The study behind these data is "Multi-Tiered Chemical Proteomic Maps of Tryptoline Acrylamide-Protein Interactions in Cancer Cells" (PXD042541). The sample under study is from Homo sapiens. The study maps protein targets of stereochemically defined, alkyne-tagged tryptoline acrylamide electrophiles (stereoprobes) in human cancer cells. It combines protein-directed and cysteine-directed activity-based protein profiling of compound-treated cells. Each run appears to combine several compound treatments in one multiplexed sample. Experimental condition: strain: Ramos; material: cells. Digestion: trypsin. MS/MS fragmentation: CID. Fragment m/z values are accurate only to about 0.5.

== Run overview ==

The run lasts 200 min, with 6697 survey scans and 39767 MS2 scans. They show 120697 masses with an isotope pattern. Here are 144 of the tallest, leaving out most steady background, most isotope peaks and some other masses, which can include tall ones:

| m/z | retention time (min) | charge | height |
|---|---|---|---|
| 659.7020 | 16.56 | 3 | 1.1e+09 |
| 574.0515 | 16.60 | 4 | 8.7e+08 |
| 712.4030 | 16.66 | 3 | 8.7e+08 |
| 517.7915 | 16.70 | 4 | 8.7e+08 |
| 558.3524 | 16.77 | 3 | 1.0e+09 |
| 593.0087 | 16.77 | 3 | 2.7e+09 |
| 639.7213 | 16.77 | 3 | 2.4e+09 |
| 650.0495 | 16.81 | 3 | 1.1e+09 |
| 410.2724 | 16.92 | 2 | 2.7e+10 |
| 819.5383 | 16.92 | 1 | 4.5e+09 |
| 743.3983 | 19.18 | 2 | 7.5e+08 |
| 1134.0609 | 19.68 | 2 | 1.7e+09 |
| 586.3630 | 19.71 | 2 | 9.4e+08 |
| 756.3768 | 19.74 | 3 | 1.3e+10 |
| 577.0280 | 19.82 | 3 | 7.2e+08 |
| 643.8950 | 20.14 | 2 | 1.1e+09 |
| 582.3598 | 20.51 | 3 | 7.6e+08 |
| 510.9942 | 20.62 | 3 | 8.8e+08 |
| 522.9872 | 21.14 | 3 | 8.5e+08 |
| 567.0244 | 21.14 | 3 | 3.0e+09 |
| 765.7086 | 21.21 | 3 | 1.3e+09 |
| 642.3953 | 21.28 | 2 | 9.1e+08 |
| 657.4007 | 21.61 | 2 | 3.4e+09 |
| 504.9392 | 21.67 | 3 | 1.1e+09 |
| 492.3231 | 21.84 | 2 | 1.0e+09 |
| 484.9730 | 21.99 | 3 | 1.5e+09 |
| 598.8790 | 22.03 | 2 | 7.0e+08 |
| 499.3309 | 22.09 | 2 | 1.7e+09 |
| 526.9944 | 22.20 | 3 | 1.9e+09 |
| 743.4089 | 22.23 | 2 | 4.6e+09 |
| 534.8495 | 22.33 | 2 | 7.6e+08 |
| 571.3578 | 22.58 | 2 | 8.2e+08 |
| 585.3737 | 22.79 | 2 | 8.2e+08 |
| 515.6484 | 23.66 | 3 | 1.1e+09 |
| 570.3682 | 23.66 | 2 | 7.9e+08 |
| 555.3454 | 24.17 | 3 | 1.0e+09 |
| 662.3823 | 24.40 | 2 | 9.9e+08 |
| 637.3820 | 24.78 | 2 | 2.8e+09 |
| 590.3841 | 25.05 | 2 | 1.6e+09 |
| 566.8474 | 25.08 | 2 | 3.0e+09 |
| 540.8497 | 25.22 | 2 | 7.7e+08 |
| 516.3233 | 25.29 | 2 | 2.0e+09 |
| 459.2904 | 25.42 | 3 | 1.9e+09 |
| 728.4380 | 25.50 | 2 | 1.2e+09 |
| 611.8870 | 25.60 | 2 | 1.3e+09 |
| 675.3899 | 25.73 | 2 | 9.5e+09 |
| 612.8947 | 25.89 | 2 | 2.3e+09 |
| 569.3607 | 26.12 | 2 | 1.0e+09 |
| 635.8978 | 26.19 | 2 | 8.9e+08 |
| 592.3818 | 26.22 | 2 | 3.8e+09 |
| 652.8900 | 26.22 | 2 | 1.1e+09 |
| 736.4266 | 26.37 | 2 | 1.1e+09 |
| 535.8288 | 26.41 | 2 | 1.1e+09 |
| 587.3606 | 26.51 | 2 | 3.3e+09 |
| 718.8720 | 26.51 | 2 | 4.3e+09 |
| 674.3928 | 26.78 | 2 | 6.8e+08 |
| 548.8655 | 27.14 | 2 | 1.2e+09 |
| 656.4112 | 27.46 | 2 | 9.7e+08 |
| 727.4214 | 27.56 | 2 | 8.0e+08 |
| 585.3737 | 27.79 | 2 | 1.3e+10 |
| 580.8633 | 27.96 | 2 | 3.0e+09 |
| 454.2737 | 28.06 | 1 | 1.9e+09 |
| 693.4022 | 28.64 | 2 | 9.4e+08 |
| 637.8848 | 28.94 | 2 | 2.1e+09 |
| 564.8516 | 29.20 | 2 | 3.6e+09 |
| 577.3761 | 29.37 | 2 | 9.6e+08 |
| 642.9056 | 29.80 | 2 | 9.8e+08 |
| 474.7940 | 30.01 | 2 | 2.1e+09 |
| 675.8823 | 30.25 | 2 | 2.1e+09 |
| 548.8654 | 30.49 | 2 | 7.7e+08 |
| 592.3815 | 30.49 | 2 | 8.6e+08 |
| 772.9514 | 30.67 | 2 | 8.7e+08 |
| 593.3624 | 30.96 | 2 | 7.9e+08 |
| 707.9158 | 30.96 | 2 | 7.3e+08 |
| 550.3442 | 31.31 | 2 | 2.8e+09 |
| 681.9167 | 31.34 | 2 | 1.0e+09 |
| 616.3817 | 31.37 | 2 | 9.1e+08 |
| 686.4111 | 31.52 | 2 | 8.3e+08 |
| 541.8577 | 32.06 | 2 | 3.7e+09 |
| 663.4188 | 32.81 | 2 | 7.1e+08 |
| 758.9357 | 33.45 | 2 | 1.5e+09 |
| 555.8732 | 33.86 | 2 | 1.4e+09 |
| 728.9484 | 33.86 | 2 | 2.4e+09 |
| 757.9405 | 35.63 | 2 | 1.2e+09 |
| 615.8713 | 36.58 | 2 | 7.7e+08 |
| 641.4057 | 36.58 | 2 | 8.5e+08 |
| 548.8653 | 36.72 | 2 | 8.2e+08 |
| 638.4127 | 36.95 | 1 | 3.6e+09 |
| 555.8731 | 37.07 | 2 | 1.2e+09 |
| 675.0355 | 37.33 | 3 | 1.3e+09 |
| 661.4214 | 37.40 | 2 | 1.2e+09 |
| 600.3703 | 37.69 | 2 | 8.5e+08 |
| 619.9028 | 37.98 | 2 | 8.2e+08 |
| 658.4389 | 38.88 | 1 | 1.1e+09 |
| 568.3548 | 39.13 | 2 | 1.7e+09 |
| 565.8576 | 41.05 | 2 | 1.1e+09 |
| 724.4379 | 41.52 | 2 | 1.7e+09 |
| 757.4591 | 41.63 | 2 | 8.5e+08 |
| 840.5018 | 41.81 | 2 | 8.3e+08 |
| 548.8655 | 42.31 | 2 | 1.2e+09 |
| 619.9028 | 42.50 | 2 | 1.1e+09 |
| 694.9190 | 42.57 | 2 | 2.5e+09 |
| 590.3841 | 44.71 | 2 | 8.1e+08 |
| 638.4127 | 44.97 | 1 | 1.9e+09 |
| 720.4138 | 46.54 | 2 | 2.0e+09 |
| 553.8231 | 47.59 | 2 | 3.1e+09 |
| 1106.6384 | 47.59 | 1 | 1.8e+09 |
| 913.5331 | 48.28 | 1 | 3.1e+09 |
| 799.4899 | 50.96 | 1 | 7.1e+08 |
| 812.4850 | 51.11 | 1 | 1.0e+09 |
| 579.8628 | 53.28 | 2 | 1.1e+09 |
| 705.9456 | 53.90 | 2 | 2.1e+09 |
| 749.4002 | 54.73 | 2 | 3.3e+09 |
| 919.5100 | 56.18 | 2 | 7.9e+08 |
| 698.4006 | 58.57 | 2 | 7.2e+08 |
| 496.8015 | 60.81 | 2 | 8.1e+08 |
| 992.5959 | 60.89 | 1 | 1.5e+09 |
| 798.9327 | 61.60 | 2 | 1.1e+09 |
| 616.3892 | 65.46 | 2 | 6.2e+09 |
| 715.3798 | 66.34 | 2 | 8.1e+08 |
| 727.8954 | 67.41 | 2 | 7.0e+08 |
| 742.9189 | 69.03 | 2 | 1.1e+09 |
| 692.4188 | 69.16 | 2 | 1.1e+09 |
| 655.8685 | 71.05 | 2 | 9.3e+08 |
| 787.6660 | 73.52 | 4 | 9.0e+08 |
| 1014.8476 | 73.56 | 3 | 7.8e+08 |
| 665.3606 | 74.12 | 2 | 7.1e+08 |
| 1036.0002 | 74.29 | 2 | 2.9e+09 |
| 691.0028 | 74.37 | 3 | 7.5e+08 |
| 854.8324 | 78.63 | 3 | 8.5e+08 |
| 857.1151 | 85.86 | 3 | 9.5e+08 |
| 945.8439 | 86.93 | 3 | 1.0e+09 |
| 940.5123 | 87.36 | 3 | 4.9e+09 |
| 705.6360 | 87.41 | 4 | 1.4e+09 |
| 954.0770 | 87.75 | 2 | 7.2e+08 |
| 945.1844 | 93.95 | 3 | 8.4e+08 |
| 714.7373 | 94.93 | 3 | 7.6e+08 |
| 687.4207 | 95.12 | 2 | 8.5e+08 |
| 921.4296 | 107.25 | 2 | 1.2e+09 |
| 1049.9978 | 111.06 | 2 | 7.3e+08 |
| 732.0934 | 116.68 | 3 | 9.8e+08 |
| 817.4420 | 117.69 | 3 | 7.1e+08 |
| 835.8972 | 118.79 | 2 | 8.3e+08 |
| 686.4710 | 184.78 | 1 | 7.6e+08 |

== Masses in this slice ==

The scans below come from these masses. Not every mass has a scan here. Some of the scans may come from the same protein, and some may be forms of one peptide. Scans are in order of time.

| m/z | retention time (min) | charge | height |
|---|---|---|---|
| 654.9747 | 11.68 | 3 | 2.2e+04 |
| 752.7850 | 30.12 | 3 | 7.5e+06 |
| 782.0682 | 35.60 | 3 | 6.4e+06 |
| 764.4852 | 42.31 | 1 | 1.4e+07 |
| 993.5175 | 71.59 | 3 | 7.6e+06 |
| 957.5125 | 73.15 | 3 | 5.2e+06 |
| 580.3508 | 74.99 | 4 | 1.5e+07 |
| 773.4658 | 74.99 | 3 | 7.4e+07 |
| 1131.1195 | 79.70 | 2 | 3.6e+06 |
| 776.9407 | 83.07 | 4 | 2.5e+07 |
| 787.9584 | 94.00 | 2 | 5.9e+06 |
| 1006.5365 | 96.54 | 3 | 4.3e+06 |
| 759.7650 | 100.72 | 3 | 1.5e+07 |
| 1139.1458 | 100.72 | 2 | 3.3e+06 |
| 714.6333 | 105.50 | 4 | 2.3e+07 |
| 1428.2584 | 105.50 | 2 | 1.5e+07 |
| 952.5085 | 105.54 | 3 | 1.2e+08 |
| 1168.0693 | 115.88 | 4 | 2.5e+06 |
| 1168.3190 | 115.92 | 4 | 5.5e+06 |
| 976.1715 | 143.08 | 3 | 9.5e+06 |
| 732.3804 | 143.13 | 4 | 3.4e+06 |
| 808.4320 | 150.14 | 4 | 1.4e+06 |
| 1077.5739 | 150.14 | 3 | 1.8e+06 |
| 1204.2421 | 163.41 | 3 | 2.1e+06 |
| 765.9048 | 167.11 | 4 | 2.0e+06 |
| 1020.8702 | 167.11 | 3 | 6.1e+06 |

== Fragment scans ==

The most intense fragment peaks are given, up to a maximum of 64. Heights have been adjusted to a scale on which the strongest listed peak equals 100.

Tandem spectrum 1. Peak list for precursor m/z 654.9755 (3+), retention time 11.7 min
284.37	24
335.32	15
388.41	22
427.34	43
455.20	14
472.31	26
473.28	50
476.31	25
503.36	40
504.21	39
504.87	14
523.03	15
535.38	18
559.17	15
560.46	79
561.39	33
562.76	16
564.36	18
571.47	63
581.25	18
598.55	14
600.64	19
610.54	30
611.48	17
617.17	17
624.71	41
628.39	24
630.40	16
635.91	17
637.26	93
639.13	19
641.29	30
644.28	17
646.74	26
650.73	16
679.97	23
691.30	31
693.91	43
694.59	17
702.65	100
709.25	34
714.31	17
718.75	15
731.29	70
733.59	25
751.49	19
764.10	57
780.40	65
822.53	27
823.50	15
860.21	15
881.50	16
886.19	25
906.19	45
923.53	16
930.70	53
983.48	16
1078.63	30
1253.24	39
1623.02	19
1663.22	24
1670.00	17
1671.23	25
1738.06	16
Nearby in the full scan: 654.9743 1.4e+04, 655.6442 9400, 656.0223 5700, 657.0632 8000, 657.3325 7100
Ranking: none found

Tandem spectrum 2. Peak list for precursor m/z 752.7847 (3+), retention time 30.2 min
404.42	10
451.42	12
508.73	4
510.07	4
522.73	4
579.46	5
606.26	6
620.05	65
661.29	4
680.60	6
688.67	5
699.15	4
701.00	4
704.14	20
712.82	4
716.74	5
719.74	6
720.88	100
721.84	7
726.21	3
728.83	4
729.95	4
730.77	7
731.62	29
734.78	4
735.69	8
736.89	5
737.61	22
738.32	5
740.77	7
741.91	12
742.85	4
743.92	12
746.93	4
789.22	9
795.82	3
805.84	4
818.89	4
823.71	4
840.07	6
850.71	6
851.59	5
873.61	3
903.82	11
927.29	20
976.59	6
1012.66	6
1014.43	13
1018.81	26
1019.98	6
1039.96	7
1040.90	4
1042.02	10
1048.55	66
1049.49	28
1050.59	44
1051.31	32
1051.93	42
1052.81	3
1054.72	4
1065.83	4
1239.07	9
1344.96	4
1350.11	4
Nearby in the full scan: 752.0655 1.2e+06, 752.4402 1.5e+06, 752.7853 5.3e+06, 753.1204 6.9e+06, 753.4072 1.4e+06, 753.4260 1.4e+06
Ranking:
- [TMTpro]-VSEEGK[TMTpro]PAIGTQK[TMTpro] | almost certain, 99%
Marked peaks:
mz,ion
620.05,b6^2
1018.81,y7
737.61,y4
704.14,b8^2
927.29,y12^2
451.42,y1
903.82,b12^2
404.42,b1
789.22,b10^2
680.60,y3
1019.98,y7 iso1
850.71,y5
579.46,y2
510.07,y7^2
726.21,y8^2

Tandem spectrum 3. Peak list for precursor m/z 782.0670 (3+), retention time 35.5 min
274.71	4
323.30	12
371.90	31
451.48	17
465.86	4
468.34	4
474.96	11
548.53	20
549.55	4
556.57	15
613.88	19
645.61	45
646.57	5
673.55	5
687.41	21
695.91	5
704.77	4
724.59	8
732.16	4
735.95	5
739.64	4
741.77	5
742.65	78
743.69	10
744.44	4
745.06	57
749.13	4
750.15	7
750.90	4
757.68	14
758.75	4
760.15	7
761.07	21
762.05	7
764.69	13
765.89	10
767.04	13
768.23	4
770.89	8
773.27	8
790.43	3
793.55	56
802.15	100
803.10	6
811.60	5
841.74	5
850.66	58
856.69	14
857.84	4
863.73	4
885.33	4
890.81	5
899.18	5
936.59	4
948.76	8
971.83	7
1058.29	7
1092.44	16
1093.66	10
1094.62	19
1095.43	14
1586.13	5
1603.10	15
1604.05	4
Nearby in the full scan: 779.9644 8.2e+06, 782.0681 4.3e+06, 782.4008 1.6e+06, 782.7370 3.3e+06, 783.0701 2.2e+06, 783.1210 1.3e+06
Ranking:
- [TMTpro]-YNQTHYDFDNPPPK[TMTpro] | almost certain, 99%
Marked peaks:
mz,ion
802.15,b10^2
742.65,y4
850.66,b11^2
745.06,b9^2
645.61,y3
371.90,y4^2
687.41,b8^2
548.53,y2
1094.62,b6-NH3
613.88,b7^2
451.48,y1
556.57,b6^2
1095.43,b6-NH3 iso1
856.69,y5
323.30,y3^2
474.96,b5^2
743.69,y4 iso1
724.59,y4-H2O
948.76,b5
971.83,y6
899.18,b12^2
811.60,b4
646.57,y3 iso1
735.95,b9-H2O^2
857.84,y5 iso1
468.34,b1
549.55,y2 iso1

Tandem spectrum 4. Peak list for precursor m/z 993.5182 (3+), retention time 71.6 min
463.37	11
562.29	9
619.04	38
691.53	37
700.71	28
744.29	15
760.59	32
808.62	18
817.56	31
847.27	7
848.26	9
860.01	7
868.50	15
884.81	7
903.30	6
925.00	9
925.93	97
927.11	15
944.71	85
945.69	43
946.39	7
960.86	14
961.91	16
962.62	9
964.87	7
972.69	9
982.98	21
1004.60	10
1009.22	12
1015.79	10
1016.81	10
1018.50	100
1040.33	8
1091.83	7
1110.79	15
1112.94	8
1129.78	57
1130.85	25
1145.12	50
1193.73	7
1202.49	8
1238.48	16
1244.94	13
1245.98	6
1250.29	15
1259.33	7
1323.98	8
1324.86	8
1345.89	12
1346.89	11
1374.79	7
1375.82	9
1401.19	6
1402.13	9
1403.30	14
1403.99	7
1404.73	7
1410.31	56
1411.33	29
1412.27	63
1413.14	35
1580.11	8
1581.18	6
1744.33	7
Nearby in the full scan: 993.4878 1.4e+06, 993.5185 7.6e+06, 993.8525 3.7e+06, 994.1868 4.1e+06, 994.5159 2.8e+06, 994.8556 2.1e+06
Ranking:
- [TMTpro]-AEADK[TMTpro]IYSFTDNAPSPSIGGSSR | almost certain, 99%
Marked peaks:
mz,ion
1018.50,b13^2
925.93,b11^2
944.71,y10
1129.78,y12
945.69,y10 iso1
619.04,b6^2
691.53,b4
760.59,y8
817.56,b9^2
700.71,b7^2
1130.85,y12 iso1
982.98,b12^2
744.29,b8^2
1244.94,y13
1345.89,y14
1009.22,b13-H2O^2
1346.89,y14 iso1
463.37,y5
1015.79,y11
1202.49,y20^2 or b17^2
1580.11,y16
1245.98,y13 iso1
1581.18,y16 iso1

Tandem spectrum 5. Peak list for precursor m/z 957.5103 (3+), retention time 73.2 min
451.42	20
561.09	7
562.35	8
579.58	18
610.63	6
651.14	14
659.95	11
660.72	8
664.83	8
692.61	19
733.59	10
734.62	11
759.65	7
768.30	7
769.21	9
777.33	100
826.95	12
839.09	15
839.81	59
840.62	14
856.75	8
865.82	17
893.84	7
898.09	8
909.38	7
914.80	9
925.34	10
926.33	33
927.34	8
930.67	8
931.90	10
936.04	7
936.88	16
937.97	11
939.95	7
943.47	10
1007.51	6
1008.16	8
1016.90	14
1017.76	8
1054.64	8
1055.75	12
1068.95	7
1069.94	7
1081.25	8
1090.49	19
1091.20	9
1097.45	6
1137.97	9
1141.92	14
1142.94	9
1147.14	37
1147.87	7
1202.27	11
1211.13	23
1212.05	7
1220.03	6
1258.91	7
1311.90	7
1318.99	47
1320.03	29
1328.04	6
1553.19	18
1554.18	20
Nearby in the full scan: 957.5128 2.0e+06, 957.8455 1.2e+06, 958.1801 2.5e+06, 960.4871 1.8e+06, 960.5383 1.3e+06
Ranking:
- TPQK[TMTpro]EESDVPQWSSQFLQK[TMTpro] | almost certain, 99%
Marked peaks:
mz,ion
777.33,y10^2
839.81,y4
1318.99,b9
1320.03,b9 iso1
451.42,y1
1554.18,y10 iso1
1090.49,b16^2
692.61,y3
1553.19,y10
579.58,y2
865.82,b12^2
840.62,y4 iso1
651.14,b9-H2O^2
1141.92,y7
1016.90,b15^2
826.95,y11^2
659.95,b9^2
1142.94,y7 iso1
1137.97,b17-H2O^2
664.83,y8^2
1054.64,y6
1081.25,b16-H2O^2
856.75,b12-H2O^2
768.30,y10-H2O^2
909.38,b13^2
759.65,b4
1328.04,y8
610.63,b8^2
1220.03,b8

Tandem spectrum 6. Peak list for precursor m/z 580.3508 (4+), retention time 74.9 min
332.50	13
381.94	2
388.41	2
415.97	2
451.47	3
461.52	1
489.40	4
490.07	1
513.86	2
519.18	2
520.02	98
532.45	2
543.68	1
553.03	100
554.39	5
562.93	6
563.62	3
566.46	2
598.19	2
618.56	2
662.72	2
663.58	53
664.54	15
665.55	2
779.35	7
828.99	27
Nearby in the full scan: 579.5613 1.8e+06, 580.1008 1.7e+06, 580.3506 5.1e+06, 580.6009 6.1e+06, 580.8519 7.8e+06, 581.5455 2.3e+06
Ranking:
- [TMTpro]-TVITEEFK[TMTpro]VPDK[TMTpro] | almost certain, 99%
Marked peaks:
mz,ion
663.58,y3
828.99,b9^2
664.54,y3 iso1
332.50,y3^2
779.35,b8^2
562.93,b7^2
489.40,b6^2
451.47,y1
598.19,y5^2
566.46,y2
662.72,y6-H2O^2

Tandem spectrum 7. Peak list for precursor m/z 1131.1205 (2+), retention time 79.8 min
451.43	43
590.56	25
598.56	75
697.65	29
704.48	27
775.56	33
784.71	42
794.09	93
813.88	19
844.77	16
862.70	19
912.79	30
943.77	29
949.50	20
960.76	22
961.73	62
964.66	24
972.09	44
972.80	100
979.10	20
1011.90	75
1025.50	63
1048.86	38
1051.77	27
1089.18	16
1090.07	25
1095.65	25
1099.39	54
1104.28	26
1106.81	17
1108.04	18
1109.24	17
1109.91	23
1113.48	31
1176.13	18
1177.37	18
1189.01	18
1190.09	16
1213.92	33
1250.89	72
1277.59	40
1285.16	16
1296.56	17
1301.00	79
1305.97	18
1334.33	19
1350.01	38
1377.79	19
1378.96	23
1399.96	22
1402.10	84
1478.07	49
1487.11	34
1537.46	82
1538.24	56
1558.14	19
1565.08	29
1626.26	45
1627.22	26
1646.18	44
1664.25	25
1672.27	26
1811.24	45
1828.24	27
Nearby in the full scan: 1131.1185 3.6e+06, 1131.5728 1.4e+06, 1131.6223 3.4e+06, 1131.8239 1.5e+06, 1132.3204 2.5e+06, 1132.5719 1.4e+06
Ranking:
- [TMTpro]-EGVNASVSSDVQSVFK[TMTpro] | almost certain, 99%
Marked peaks:
mz,ion
1301.00,y9
1011.90,y6
598.56,y2
1250.89,b10
961.73,b7
1478.07,b12
1811.24,b15
451.43,y1
784.71,y4
1350.01,b11
1048.86,b8
1487.11,y11
1213.92,y8
775.56,b5
912.79,y5
943.77,b7-H2O
697.65,y3
1565.08,b13
1828.24,y15
1672.27,y13
590.56,b3
1664.25,b14
1109.91,y7-NH3
1399.96,y10
862.70,b6
1558.14,y12
844.77,b6-H2O

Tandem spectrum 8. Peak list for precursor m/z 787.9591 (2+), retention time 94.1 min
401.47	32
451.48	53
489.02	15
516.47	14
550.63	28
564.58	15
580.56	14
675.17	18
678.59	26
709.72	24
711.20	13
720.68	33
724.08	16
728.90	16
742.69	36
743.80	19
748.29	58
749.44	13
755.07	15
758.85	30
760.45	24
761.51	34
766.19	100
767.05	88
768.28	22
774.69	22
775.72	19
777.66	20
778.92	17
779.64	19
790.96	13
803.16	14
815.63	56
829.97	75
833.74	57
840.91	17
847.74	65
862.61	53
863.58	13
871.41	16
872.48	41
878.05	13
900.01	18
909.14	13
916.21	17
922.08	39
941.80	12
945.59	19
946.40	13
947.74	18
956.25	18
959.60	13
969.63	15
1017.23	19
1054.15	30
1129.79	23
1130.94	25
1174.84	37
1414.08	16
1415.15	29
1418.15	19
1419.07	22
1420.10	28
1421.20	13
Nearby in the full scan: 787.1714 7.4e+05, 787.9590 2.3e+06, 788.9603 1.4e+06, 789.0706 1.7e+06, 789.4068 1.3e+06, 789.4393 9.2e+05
Ranking:
- [TMTpro]-STLNLPEDLLR | highly likely, 90%
Marked peaks:
mz,ion
833.74,b5
1174.84,b8
742.69,y6
720.68,b4
401.47,y3
743.80,y6 iso1
969.63,y8
516.47,y4

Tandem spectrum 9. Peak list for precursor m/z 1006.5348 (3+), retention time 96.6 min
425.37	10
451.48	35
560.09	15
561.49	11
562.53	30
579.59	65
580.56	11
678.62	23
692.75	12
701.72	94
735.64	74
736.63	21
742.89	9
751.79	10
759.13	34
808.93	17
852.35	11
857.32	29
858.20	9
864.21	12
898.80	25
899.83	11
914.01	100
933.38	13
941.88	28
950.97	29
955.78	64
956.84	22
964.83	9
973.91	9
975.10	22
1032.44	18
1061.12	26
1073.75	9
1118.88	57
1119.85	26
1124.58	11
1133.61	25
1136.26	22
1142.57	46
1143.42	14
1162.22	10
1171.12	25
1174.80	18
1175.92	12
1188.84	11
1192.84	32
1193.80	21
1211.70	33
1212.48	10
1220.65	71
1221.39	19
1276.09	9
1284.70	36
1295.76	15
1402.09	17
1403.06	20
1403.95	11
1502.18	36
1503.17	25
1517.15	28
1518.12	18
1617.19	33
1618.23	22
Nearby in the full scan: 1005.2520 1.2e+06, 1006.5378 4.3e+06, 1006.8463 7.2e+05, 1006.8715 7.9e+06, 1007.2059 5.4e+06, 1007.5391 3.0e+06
Ranking:
- IDSIPHLNNSTPLVDPSVYGYGVQK[TMTpro] | almost certain, 99%
Marked peaks:
mz,ion
701.72,y10^2
735.64,y4
579.59,y2
955.78,y6
1118.88,y7
1502.18,b14
451.48,y1
759.13,y11^2
1617.19,b15
1192.84,b11
950.97,b18^2
941.88,b18-H2O^2
1517.15,y11
1119.85,y7 iso1
898.80,y5
1503.17,b14 iso1
678.62,y3
1618.23,b15 iso1
956.84,y6 iso1
736.63,y4 iso1
1193.80,b11 iso1
1403.06,b13
1174.80,b11-H2O
1032.44,b19^2
1518.12,y11 iso1
1402.09,y10
808.93,y12^2 or b15^2
560.09,y7^2
1175.92,b11-H2O iso1
864.21,y21^3
899.83,y5 iso1
1403.95,b13 iso1
580.56,y2 iso1
751.79,b14^2
1073.75,b10-H2O

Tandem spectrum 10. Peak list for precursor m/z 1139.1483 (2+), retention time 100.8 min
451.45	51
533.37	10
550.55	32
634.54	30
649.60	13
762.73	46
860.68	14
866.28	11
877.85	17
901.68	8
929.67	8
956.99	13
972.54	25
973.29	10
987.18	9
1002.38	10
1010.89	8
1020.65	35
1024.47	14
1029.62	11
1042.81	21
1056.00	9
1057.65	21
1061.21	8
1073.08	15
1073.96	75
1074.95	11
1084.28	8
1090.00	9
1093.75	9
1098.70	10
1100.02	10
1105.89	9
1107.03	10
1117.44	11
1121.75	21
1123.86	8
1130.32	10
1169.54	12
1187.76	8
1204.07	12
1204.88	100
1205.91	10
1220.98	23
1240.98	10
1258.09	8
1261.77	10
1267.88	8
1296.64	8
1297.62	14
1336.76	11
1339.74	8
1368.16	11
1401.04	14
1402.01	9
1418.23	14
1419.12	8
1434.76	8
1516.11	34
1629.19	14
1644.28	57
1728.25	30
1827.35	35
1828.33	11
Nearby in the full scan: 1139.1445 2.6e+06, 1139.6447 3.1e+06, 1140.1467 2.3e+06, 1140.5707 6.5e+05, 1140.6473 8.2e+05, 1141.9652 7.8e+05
Ranking:
- [TMTpro]-NNTPEC[Carbamidomethyl]LAPVDLVVK[TMTpro] | almost certain, 99%
Marked peaks:
mz,ion
1204.88,b8
1073.96,y7
1644.28,y12
451.45,y1
762.73,y4
1020.65,b6
1827.35,b14
1516.11,b11
550.55,y2
634.54,b3
1728.25,b13
877.85,y5
860.68,b5
1629.19,b12
1418.23,y10
1401.04,b10
649.60,y3
1074.95,y7 iso1
1828.33,b14 iso1
1240.98,y9-NH3
1205.91,b8 iso1
1130.32,parent-H2O^2
533.37,b2
1056.00,y7-H2O
1402.01,b10 iso1
1187.76,b8-NH3
1419.12,y10 iso1
1258.09,y9

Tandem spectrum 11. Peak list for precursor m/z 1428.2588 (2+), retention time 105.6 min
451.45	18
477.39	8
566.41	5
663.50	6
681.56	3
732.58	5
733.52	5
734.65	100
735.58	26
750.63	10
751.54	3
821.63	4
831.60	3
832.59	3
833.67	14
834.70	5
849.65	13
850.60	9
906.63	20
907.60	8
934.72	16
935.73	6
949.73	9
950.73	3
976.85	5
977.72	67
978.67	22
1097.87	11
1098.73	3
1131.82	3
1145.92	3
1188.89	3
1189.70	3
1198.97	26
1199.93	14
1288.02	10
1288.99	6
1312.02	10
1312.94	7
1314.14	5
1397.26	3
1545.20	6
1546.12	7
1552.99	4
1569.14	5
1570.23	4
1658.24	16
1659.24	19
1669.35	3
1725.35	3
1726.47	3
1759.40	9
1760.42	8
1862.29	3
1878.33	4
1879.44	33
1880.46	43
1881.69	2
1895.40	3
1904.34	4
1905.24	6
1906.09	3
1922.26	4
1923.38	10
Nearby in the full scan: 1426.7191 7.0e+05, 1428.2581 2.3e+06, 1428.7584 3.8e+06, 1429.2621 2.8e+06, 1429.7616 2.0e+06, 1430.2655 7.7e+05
Ranking:
- [TMTpro]-GDWSVGAPGGVQEITYTVPADK[TMTpro] | almost certain, 99%
Marked peaks:
mz,ion
734.65,y4
977.72,b7
1880.46,y15 iso1
1879.44,y15
735.58,y4 iso1
1198.97,y8
978.67,b7 iso1
906.63,b6
1659.24,b14 iso1
451.45,y1
1658.24,b14
934.72,y6
1199.93,y8 iso1
833.67,y5
849.65,b5
1097.87,y7
1288.02,b11
1312.02,y9
750.63,b4
949.73,a7
850.60,b5 iso1
477.39,b2
907.60,b6 iso1
1312.94,y9 iso1
1546.12,b13 iso1
1545.20,b13
1905.24,b16-NH3
1288.99,b11 iso1
935.73,y6 iso1
663.50,b3
732.58,b4-H2O
566.41,y2
1569.14,y11
821.63,a5
1904.34,b16-H2O
1570.23,y11 iso1
1922.26,b16
1862.29,y15-NH3
1098.73,y7 iso1
831.60,b5-H2O
751.54,b4 iso1
1188.89,b10
1906.09,b16-NH3 iso1
1131.82,b9

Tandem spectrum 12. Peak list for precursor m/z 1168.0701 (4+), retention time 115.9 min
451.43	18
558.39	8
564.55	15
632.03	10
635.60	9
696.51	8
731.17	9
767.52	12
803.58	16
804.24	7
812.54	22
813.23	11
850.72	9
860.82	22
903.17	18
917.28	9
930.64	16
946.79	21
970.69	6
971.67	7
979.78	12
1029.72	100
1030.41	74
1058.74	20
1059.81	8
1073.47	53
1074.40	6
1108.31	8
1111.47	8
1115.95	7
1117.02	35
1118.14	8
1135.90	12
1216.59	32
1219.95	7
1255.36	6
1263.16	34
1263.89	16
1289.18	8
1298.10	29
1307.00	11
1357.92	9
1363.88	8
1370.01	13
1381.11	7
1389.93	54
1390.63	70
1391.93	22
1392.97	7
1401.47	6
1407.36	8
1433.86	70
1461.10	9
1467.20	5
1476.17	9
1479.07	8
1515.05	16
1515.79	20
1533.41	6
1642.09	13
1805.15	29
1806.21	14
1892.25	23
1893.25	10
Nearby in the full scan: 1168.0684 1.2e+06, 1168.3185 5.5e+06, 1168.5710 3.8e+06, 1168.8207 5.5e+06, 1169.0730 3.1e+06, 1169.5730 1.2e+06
Ranking:
- [TMTpro]-DSPYYQGFESYYSPSYAQSSPGALNPSSQAGVESQALK[TMTpro] | almost certain, 99%
Marked peaks:
mz,ion
1029.72,y18^2
1389.93,y25^2
1073.47,y19^2
1117.02,y20^2
1263.16,b19^2
1216.59,y22^2
1805.15,b12
1298.10,y23^2
1892.25,b13
860.82,y14^2
1391.93,b9
946.79,b13^2
1058.74,b6
451.43,y1
903.17,b12^2
803.58,y13^2
1515.05,y27^2
930.64,b5
564.55,y2
1806.21,b12 iso1
1642.09,b11
767.52,b4
979.78,y6
1135.90,y8
1307.00,b20^2
632.03,b8^2
1893.25,b13 iso1
635.60,y3
917.28,y15^2
1476.17,b24^2
850.72,y5
1479.07,b10
696.51,b9^2
1059.81,b6 iso1
1363.88,a9
1115.95,b7
1381.11,y25-H2O^2
1219.95,b18^2
1392.97,b9 iso1

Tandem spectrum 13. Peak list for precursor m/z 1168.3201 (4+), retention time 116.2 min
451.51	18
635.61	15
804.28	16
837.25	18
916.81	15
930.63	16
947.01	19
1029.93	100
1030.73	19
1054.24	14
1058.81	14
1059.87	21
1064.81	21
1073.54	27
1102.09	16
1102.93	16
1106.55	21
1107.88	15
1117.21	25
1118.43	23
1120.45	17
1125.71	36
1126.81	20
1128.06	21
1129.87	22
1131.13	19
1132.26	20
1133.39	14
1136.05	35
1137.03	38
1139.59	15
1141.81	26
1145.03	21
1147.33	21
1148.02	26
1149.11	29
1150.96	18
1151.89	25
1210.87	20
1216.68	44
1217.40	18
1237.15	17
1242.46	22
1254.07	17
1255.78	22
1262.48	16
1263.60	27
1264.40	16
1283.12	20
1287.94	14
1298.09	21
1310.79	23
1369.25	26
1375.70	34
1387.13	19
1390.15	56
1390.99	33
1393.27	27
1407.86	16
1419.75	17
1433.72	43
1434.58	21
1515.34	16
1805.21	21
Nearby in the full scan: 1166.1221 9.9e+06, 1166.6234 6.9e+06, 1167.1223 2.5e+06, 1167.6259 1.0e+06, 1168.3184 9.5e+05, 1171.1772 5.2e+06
Ranking:
- [TMTpro]-DSPYYQGFESYYSPSYAQSSPGALNPSSQAGVESQALK[TMTpro] as its M+1 isotope | less likely, 25%
- [TMTpro]-DSPYYQGFESYYSPSYAQSSPGALNPSSQAGVESQ[Deamidated]ALK[TMTpro] | less likely, 10%
- [TMTpro]-DSPYYQGFESYYSPSYAQSSPGALN[Deamidated]PSSQAGVESQALK[TMTpro] | less likely, 10%
- [TMTpro]-DSPYYQGFESYYSPSYAQSSPGALNPSSQ[Deamidated]AGVESQALK[TMTpro] | less likely, 5%
Marked peaks (first sequence):
mz,ion
1029.93,y18^2
1390.15,y25^2
1433.72,y26^2
1073.54,y19^2
451.51,y1
1254.07,b19-H2O^2
1262.48,b8
930.63,b5
635.61,y3

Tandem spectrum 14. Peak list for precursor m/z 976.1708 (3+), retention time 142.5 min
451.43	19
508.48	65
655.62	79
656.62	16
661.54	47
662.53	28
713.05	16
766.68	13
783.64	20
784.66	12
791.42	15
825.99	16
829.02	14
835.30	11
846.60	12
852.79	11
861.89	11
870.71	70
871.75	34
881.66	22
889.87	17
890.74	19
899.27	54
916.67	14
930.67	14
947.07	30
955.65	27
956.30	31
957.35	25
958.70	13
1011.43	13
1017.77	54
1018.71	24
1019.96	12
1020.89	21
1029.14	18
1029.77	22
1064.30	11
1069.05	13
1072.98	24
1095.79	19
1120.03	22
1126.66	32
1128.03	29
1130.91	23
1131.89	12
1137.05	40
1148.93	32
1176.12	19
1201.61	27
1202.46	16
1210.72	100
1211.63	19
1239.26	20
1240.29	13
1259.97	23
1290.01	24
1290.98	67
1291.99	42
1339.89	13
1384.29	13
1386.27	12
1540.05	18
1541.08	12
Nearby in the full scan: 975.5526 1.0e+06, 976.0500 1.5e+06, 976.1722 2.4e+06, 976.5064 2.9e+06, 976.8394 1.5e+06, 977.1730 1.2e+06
Ranking:
- NFGEEVDDESLK[TMTpro]ELFSQFGK[TMTpro] | almost certain, 99%
Marked peaks:
mz,ion
655.62,y3
870.71,y5
508.48,y2
899.27,b13^2
1017.77,y6
871.75,y5 iso1
955.65,b14^2
1072.98,b16^2
1018.71,y6 iso1
1130.91,y7
1259.97,y8
783.64,y4
1176.12,y15^2
451.43,y1
1029.14,b15^2
656.62,y3 iso1
713.05,y13^3
791.42,b7
1011.43,y12^2
1069.05,y13^2
1131.89,y7 iso1
784.66,y4 iso1

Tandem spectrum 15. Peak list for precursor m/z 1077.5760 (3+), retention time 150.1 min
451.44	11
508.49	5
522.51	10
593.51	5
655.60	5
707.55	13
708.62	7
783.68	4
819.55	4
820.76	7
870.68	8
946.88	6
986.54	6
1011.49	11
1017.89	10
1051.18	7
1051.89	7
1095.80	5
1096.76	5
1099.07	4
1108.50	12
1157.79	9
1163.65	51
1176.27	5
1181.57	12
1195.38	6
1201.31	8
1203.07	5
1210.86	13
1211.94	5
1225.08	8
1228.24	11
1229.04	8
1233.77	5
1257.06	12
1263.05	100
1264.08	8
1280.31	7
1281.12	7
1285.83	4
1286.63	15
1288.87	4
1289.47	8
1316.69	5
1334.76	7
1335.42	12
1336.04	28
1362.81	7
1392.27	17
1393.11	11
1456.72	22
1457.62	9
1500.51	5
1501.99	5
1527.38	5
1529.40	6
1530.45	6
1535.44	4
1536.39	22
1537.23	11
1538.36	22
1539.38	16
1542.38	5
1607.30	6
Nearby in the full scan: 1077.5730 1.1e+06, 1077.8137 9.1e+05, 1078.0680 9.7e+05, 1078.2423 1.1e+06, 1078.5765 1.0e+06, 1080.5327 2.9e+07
Against scan 14, this peptide measures about 304.22 Da heavier. Recurring here: that scan's y1, y2, y3, y4, y5, y6 and y12^2. Moved by the same mass, divided by the ion's charge: that scan's b7 to 1095.80, b13^2 to 1051.18, b15^2 to 1181.57, b16^2 to 1225.08.
Ranking:
- [TMTpro]-NFGEEVDDESLK[TMTpro]ELFSQFGK[TMTpro] | almost certain, 99%
Marked peaks:
mz,ion
1210.86,b8
1181.57,b15^2
1011.49,y12^2
451.44,y1
1017.89,y6
1225.08,b16^2
870.68,y5
1051.18,b13^2
946.88,y11^2
1211.94,b8 iso1
1095.80,b7
655.60,y3
508.49,y2
1096.76,b7 iso1
783.68,y4
1288.87,b17^2

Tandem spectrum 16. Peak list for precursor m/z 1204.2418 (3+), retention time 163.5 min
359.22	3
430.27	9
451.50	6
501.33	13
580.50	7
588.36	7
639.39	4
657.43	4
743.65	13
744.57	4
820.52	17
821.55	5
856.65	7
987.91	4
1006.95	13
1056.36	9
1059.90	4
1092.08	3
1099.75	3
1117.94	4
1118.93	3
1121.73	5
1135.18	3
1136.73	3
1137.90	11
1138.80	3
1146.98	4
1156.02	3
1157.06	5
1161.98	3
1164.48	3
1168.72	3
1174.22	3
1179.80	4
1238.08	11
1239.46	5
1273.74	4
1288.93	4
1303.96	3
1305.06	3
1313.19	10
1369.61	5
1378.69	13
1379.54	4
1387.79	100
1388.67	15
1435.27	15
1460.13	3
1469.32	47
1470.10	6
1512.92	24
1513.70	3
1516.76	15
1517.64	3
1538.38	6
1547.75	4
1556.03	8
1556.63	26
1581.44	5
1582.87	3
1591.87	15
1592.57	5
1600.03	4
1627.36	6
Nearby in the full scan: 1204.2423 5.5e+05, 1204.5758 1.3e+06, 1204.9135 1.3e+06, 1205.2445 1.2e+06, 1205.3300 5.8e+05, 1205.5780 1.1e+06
Ranking:
- [Acetyl]-MNAAASSYPMASLYVGDLHSDVTEAMLYEK[TMTpro] | highly likely, 90%
Marked peaks:
mz,ion
1387.79,y9
1388.67,y9 iso1
743.65,y3
1006.95,y15^2
501.33,b5
1137.90,y17^2
1238.08,y19^2
430.27,b4
1056.36,y16^2
1556.03,y25^2
588.36,b6
580.50,y2
856.65,y4
451.50,y1
657.43,b7-H2O
1288.93,y8
744.57,y3 iso1
359.22,b3

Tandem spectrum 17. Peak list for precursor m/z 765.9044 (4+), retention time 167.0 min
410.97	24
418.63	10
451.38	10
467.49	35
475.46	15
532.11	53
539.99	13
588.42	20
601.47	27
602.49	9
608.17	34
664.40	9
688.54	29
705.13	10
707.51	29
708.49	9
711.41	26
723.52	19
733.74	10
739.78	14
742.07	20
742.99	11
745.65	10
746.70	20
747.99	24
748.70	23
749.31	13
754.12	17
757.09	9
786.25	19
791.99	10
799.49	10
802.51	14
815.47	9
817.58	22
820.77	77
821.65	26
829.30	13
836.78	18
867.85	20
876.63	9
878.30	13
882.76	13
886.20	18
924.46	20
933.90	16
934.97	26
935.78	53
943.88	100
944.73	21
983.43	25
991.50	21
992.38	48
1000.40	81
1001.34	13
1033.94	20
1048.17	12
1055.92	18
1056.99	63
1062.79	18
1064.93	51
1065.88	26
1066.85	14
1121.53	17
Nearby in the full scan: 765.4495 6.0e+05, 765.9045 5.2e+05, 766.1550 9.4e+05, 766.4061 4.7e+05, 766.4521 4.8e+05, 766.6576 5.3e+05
Ranking:
- [TMTpro]-ITGMLLEIDNSELLHM[Oxidation]LESPESLR | almost certain, 99%
Marked peaks:
mz,ion
943.88,y16^2
1000.40,y17^2
820.77,b5
532.11,b7^2
1064.93,y18^2
467.49,b6^2
608.17,y10^2
707.51,b4
688.54,y6
601.47,y5
821.65,b5 iso1
817.58,y7
867.85,b13^2
924.46,b14^2
886.20,y15^2
1062.79,b7
829.30,y14^2 or y21^3
799.49,y7-H2O
602.49,y5 iso1
708.49,b4 iso1

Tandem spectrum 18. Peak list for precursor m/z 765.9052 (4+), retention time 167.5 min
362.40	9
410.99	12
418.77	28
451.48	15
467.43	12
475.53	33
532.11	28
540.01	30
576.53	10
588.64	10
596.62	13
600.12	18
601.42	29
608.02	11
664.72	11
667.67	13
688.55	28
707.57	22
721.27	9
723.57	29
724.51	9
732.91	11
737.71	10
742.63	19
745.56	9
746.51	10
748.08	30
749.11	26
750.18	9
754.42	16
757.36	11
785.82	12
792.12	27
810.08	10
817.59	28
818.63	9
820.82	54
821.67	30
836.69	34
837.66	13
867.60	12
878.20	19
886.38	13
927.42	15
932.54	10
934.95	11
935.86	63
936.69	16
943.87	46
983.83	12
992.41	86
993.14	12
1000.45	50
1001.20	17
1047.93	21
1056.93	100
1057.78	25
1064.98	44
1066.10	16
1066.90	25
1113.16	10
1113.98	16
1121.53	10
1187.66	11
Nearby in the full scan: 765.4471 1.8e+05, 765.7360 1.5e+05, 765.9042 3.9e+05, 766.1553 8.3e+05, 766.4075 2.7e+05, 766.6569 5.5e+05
Same precursor as scan 17 and at about the same time. Shared peaks include scan 17's b13^2, y5, y6, y7, y15^2, y16^2, y17^2 and y18^2.
Ranking:
- [TMTpro]-ITGMLLEIDNSELLHM[Oxidation]LESPESLR | about even, 60%
- [TMTpro]-ITGM[Oxidation]LLEIDNSELLHMLESPESLR | about even, 40%
The doubt is over which residue is modified.
Marked peaks (first sequence):
mz,ion
992.41,b15^2
820.82,b5
1000.45,y17^2
943.87,y16^2
1064.98,y18^2
821.67,b5 iso1
748.08,y19^3
601.42,y5
688.55,y6
817.59,y7
707.57,b4
886.38,y15^2
785.82,y13^2 or y20^3
867.60,b13^2
664.72,y11^2
1121.53,y19^2
576.53,b3
818.63,y7 iso1
721.27,y12^2

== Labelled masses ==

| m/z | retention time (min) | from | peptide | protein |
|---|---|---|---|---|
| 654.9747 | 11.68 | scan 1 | not assigned | - |
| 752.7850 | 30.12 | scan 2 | [TMTpro]-VSEEGK[TMTpro]PAIGTQK[TMTpro] | AASDH |
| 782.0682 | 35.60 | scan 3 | [TMTpro]-YNQTHYDFDNPPPK[TMTpro] | CACTIN |
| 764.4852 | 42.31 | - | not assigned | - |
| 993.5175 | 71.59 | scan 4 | [TMTpro]-AEADK[TMTpro]IYSFTDNAPSPSIGGSSR | ZNF609 |
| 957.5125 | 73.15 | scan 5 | TPQK[TMTpro]EESDVPQWSSQFLQK[TMTpro] | HMCES |
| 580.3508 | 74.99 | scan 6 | [TMTpro]-TVITEEFK[TMTpro]VPDK[TMTpro] | FUBP3 |
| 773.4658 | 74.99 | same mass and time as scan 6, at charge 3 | [TMTpro]-TVITEEFK[TMTpro]VPDK[TMTpro] | FUBP3 |
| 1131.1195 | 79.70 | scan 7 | [TMTpro]-EGVNASVSSDVQSVFK[TMTpro] | CACTIN |
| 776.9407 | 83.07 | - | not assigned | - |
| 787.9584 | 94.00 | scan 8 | [TMTpro]-STLNLPEDLLR | AASDH |
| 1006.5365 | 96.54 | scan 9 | IDSIPHLNNSTPLVDPSVYGYGVQK[TMTpro] | FUBP3 |
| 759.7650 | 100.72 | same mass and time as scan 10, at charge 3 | [TMTpro]-NNTPEC[Carbamidomethyl]LAPVDLVVK[TMTpro] | HMCES |
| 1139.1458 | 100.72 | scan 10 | [TMTpro]-NNTPEC[Carbamidomethyl]LAPVDLVVK[TMTpro] | HMCES |
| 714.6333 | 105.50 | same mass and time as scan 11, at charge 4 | [TMTpro]-GDWSVGAPGGVQEITYTVPADK[TMTpro] | FUBP3 |
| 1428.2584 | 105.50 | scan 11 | [TMTpro]-GDWSVGAPGGVQEITYTVPADK[TMTpro] | FUBP3 |
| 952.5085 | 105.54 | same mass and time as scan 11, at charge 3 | [TMTpro]-GDWSVGAPGGVQEITYTVPADK[TMTpro] | FUBP3 |
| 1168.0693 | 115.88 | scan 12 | [TMTpro]-DSPYYQGFESYYSPSYAQSSPGALNPSSQAGVESQALK[TMTpro] | ZNF609 |
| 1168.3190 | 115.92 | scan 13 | [TMTpro]-DSPYYQGFESYYSPSYAQSSPGALNPSSQAGVESQALK[TMTpro] as its M+1 isotope (only a guess) | ZNF609, if the peptide is right |
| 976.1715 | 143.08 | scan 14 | NFGEEVDDESLK[TMTpro]ELFSQFGK[TMTpro] | PABPC4 |
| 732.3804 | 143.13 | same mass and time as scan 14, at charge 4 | NFGEEVDDESLK[TMTpro]ELFSQFGK[TMTpro] | PABPC4 |
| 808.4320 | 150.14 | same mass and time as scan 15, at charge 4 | [TMTpro]-NFGEEVDDESLK[TMTpro]ELFSQFGK[TMTpro] | PABPC4 |
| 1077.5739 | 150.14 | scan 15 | [TMTpro]-NFGEEVDDESLK[TMTpro]ELFSQFGK[TMTpro] | PABPC4 |
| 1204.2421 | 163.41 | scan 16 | [Acetyl]-MNAAASSYPMASLYVGDLHSDVTEAMLYEK[TMTpro] | PABPC4 |
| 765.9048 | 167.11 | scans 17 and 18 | [TMTpro]-ITGMLLEIDNSELLHM[Oxidation]LESPESLR | PABPC4 (or a close relative) |
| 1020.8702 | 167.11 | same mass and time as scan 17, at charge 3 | [TMTpro]-ITGMLLEIDNSELLHM[Oxidation]LESPESLR | PABPC4 (or a close relative) |

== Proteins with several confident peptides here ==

- Scans 2 and 8: 2 peptides of Beta-alanine-activating enzyme (AASDH, Q4L235). These scans cover residues 565-575 and 740-752 of its 1098 residues.
- Scans 3 and 7: 2 peptides of Splicing factor Cactin (CACTIN, Q8WUQ7). These scans cover residues 392-407 and 658-671 of its 758 residues.
- Scans 4 and 12: 2 peptides of Zinc finger protein 609 (ZNF609, O15014). These scans cover residues 790-812 and 888-925 of its 1411 residues. Scan 13 may belong here too.
- Scans 5 and 10: 2 peptides of Abasic site processing protein HMCES (HMCES, Q96FZ2). These scans cover residues 261-275 and 303-321 of its 354 residues.
- Scans 6, 9 and 11: 3 peptides of Far upstream element-binding protein 3 (FUBP3, Q96I24). These scans cover residues 33-57, 76-87 and 344-365 of its 572 residues.
- Scans 14, 15, 16, 17 and 18: 3 peptides of Polyadenylate-binding protein 4 (PABPC4, Q13310). These scans cover residues 1-30, 197-216 and 590-613 of its 644 residues. 1 of the peptides could also come from a close relative.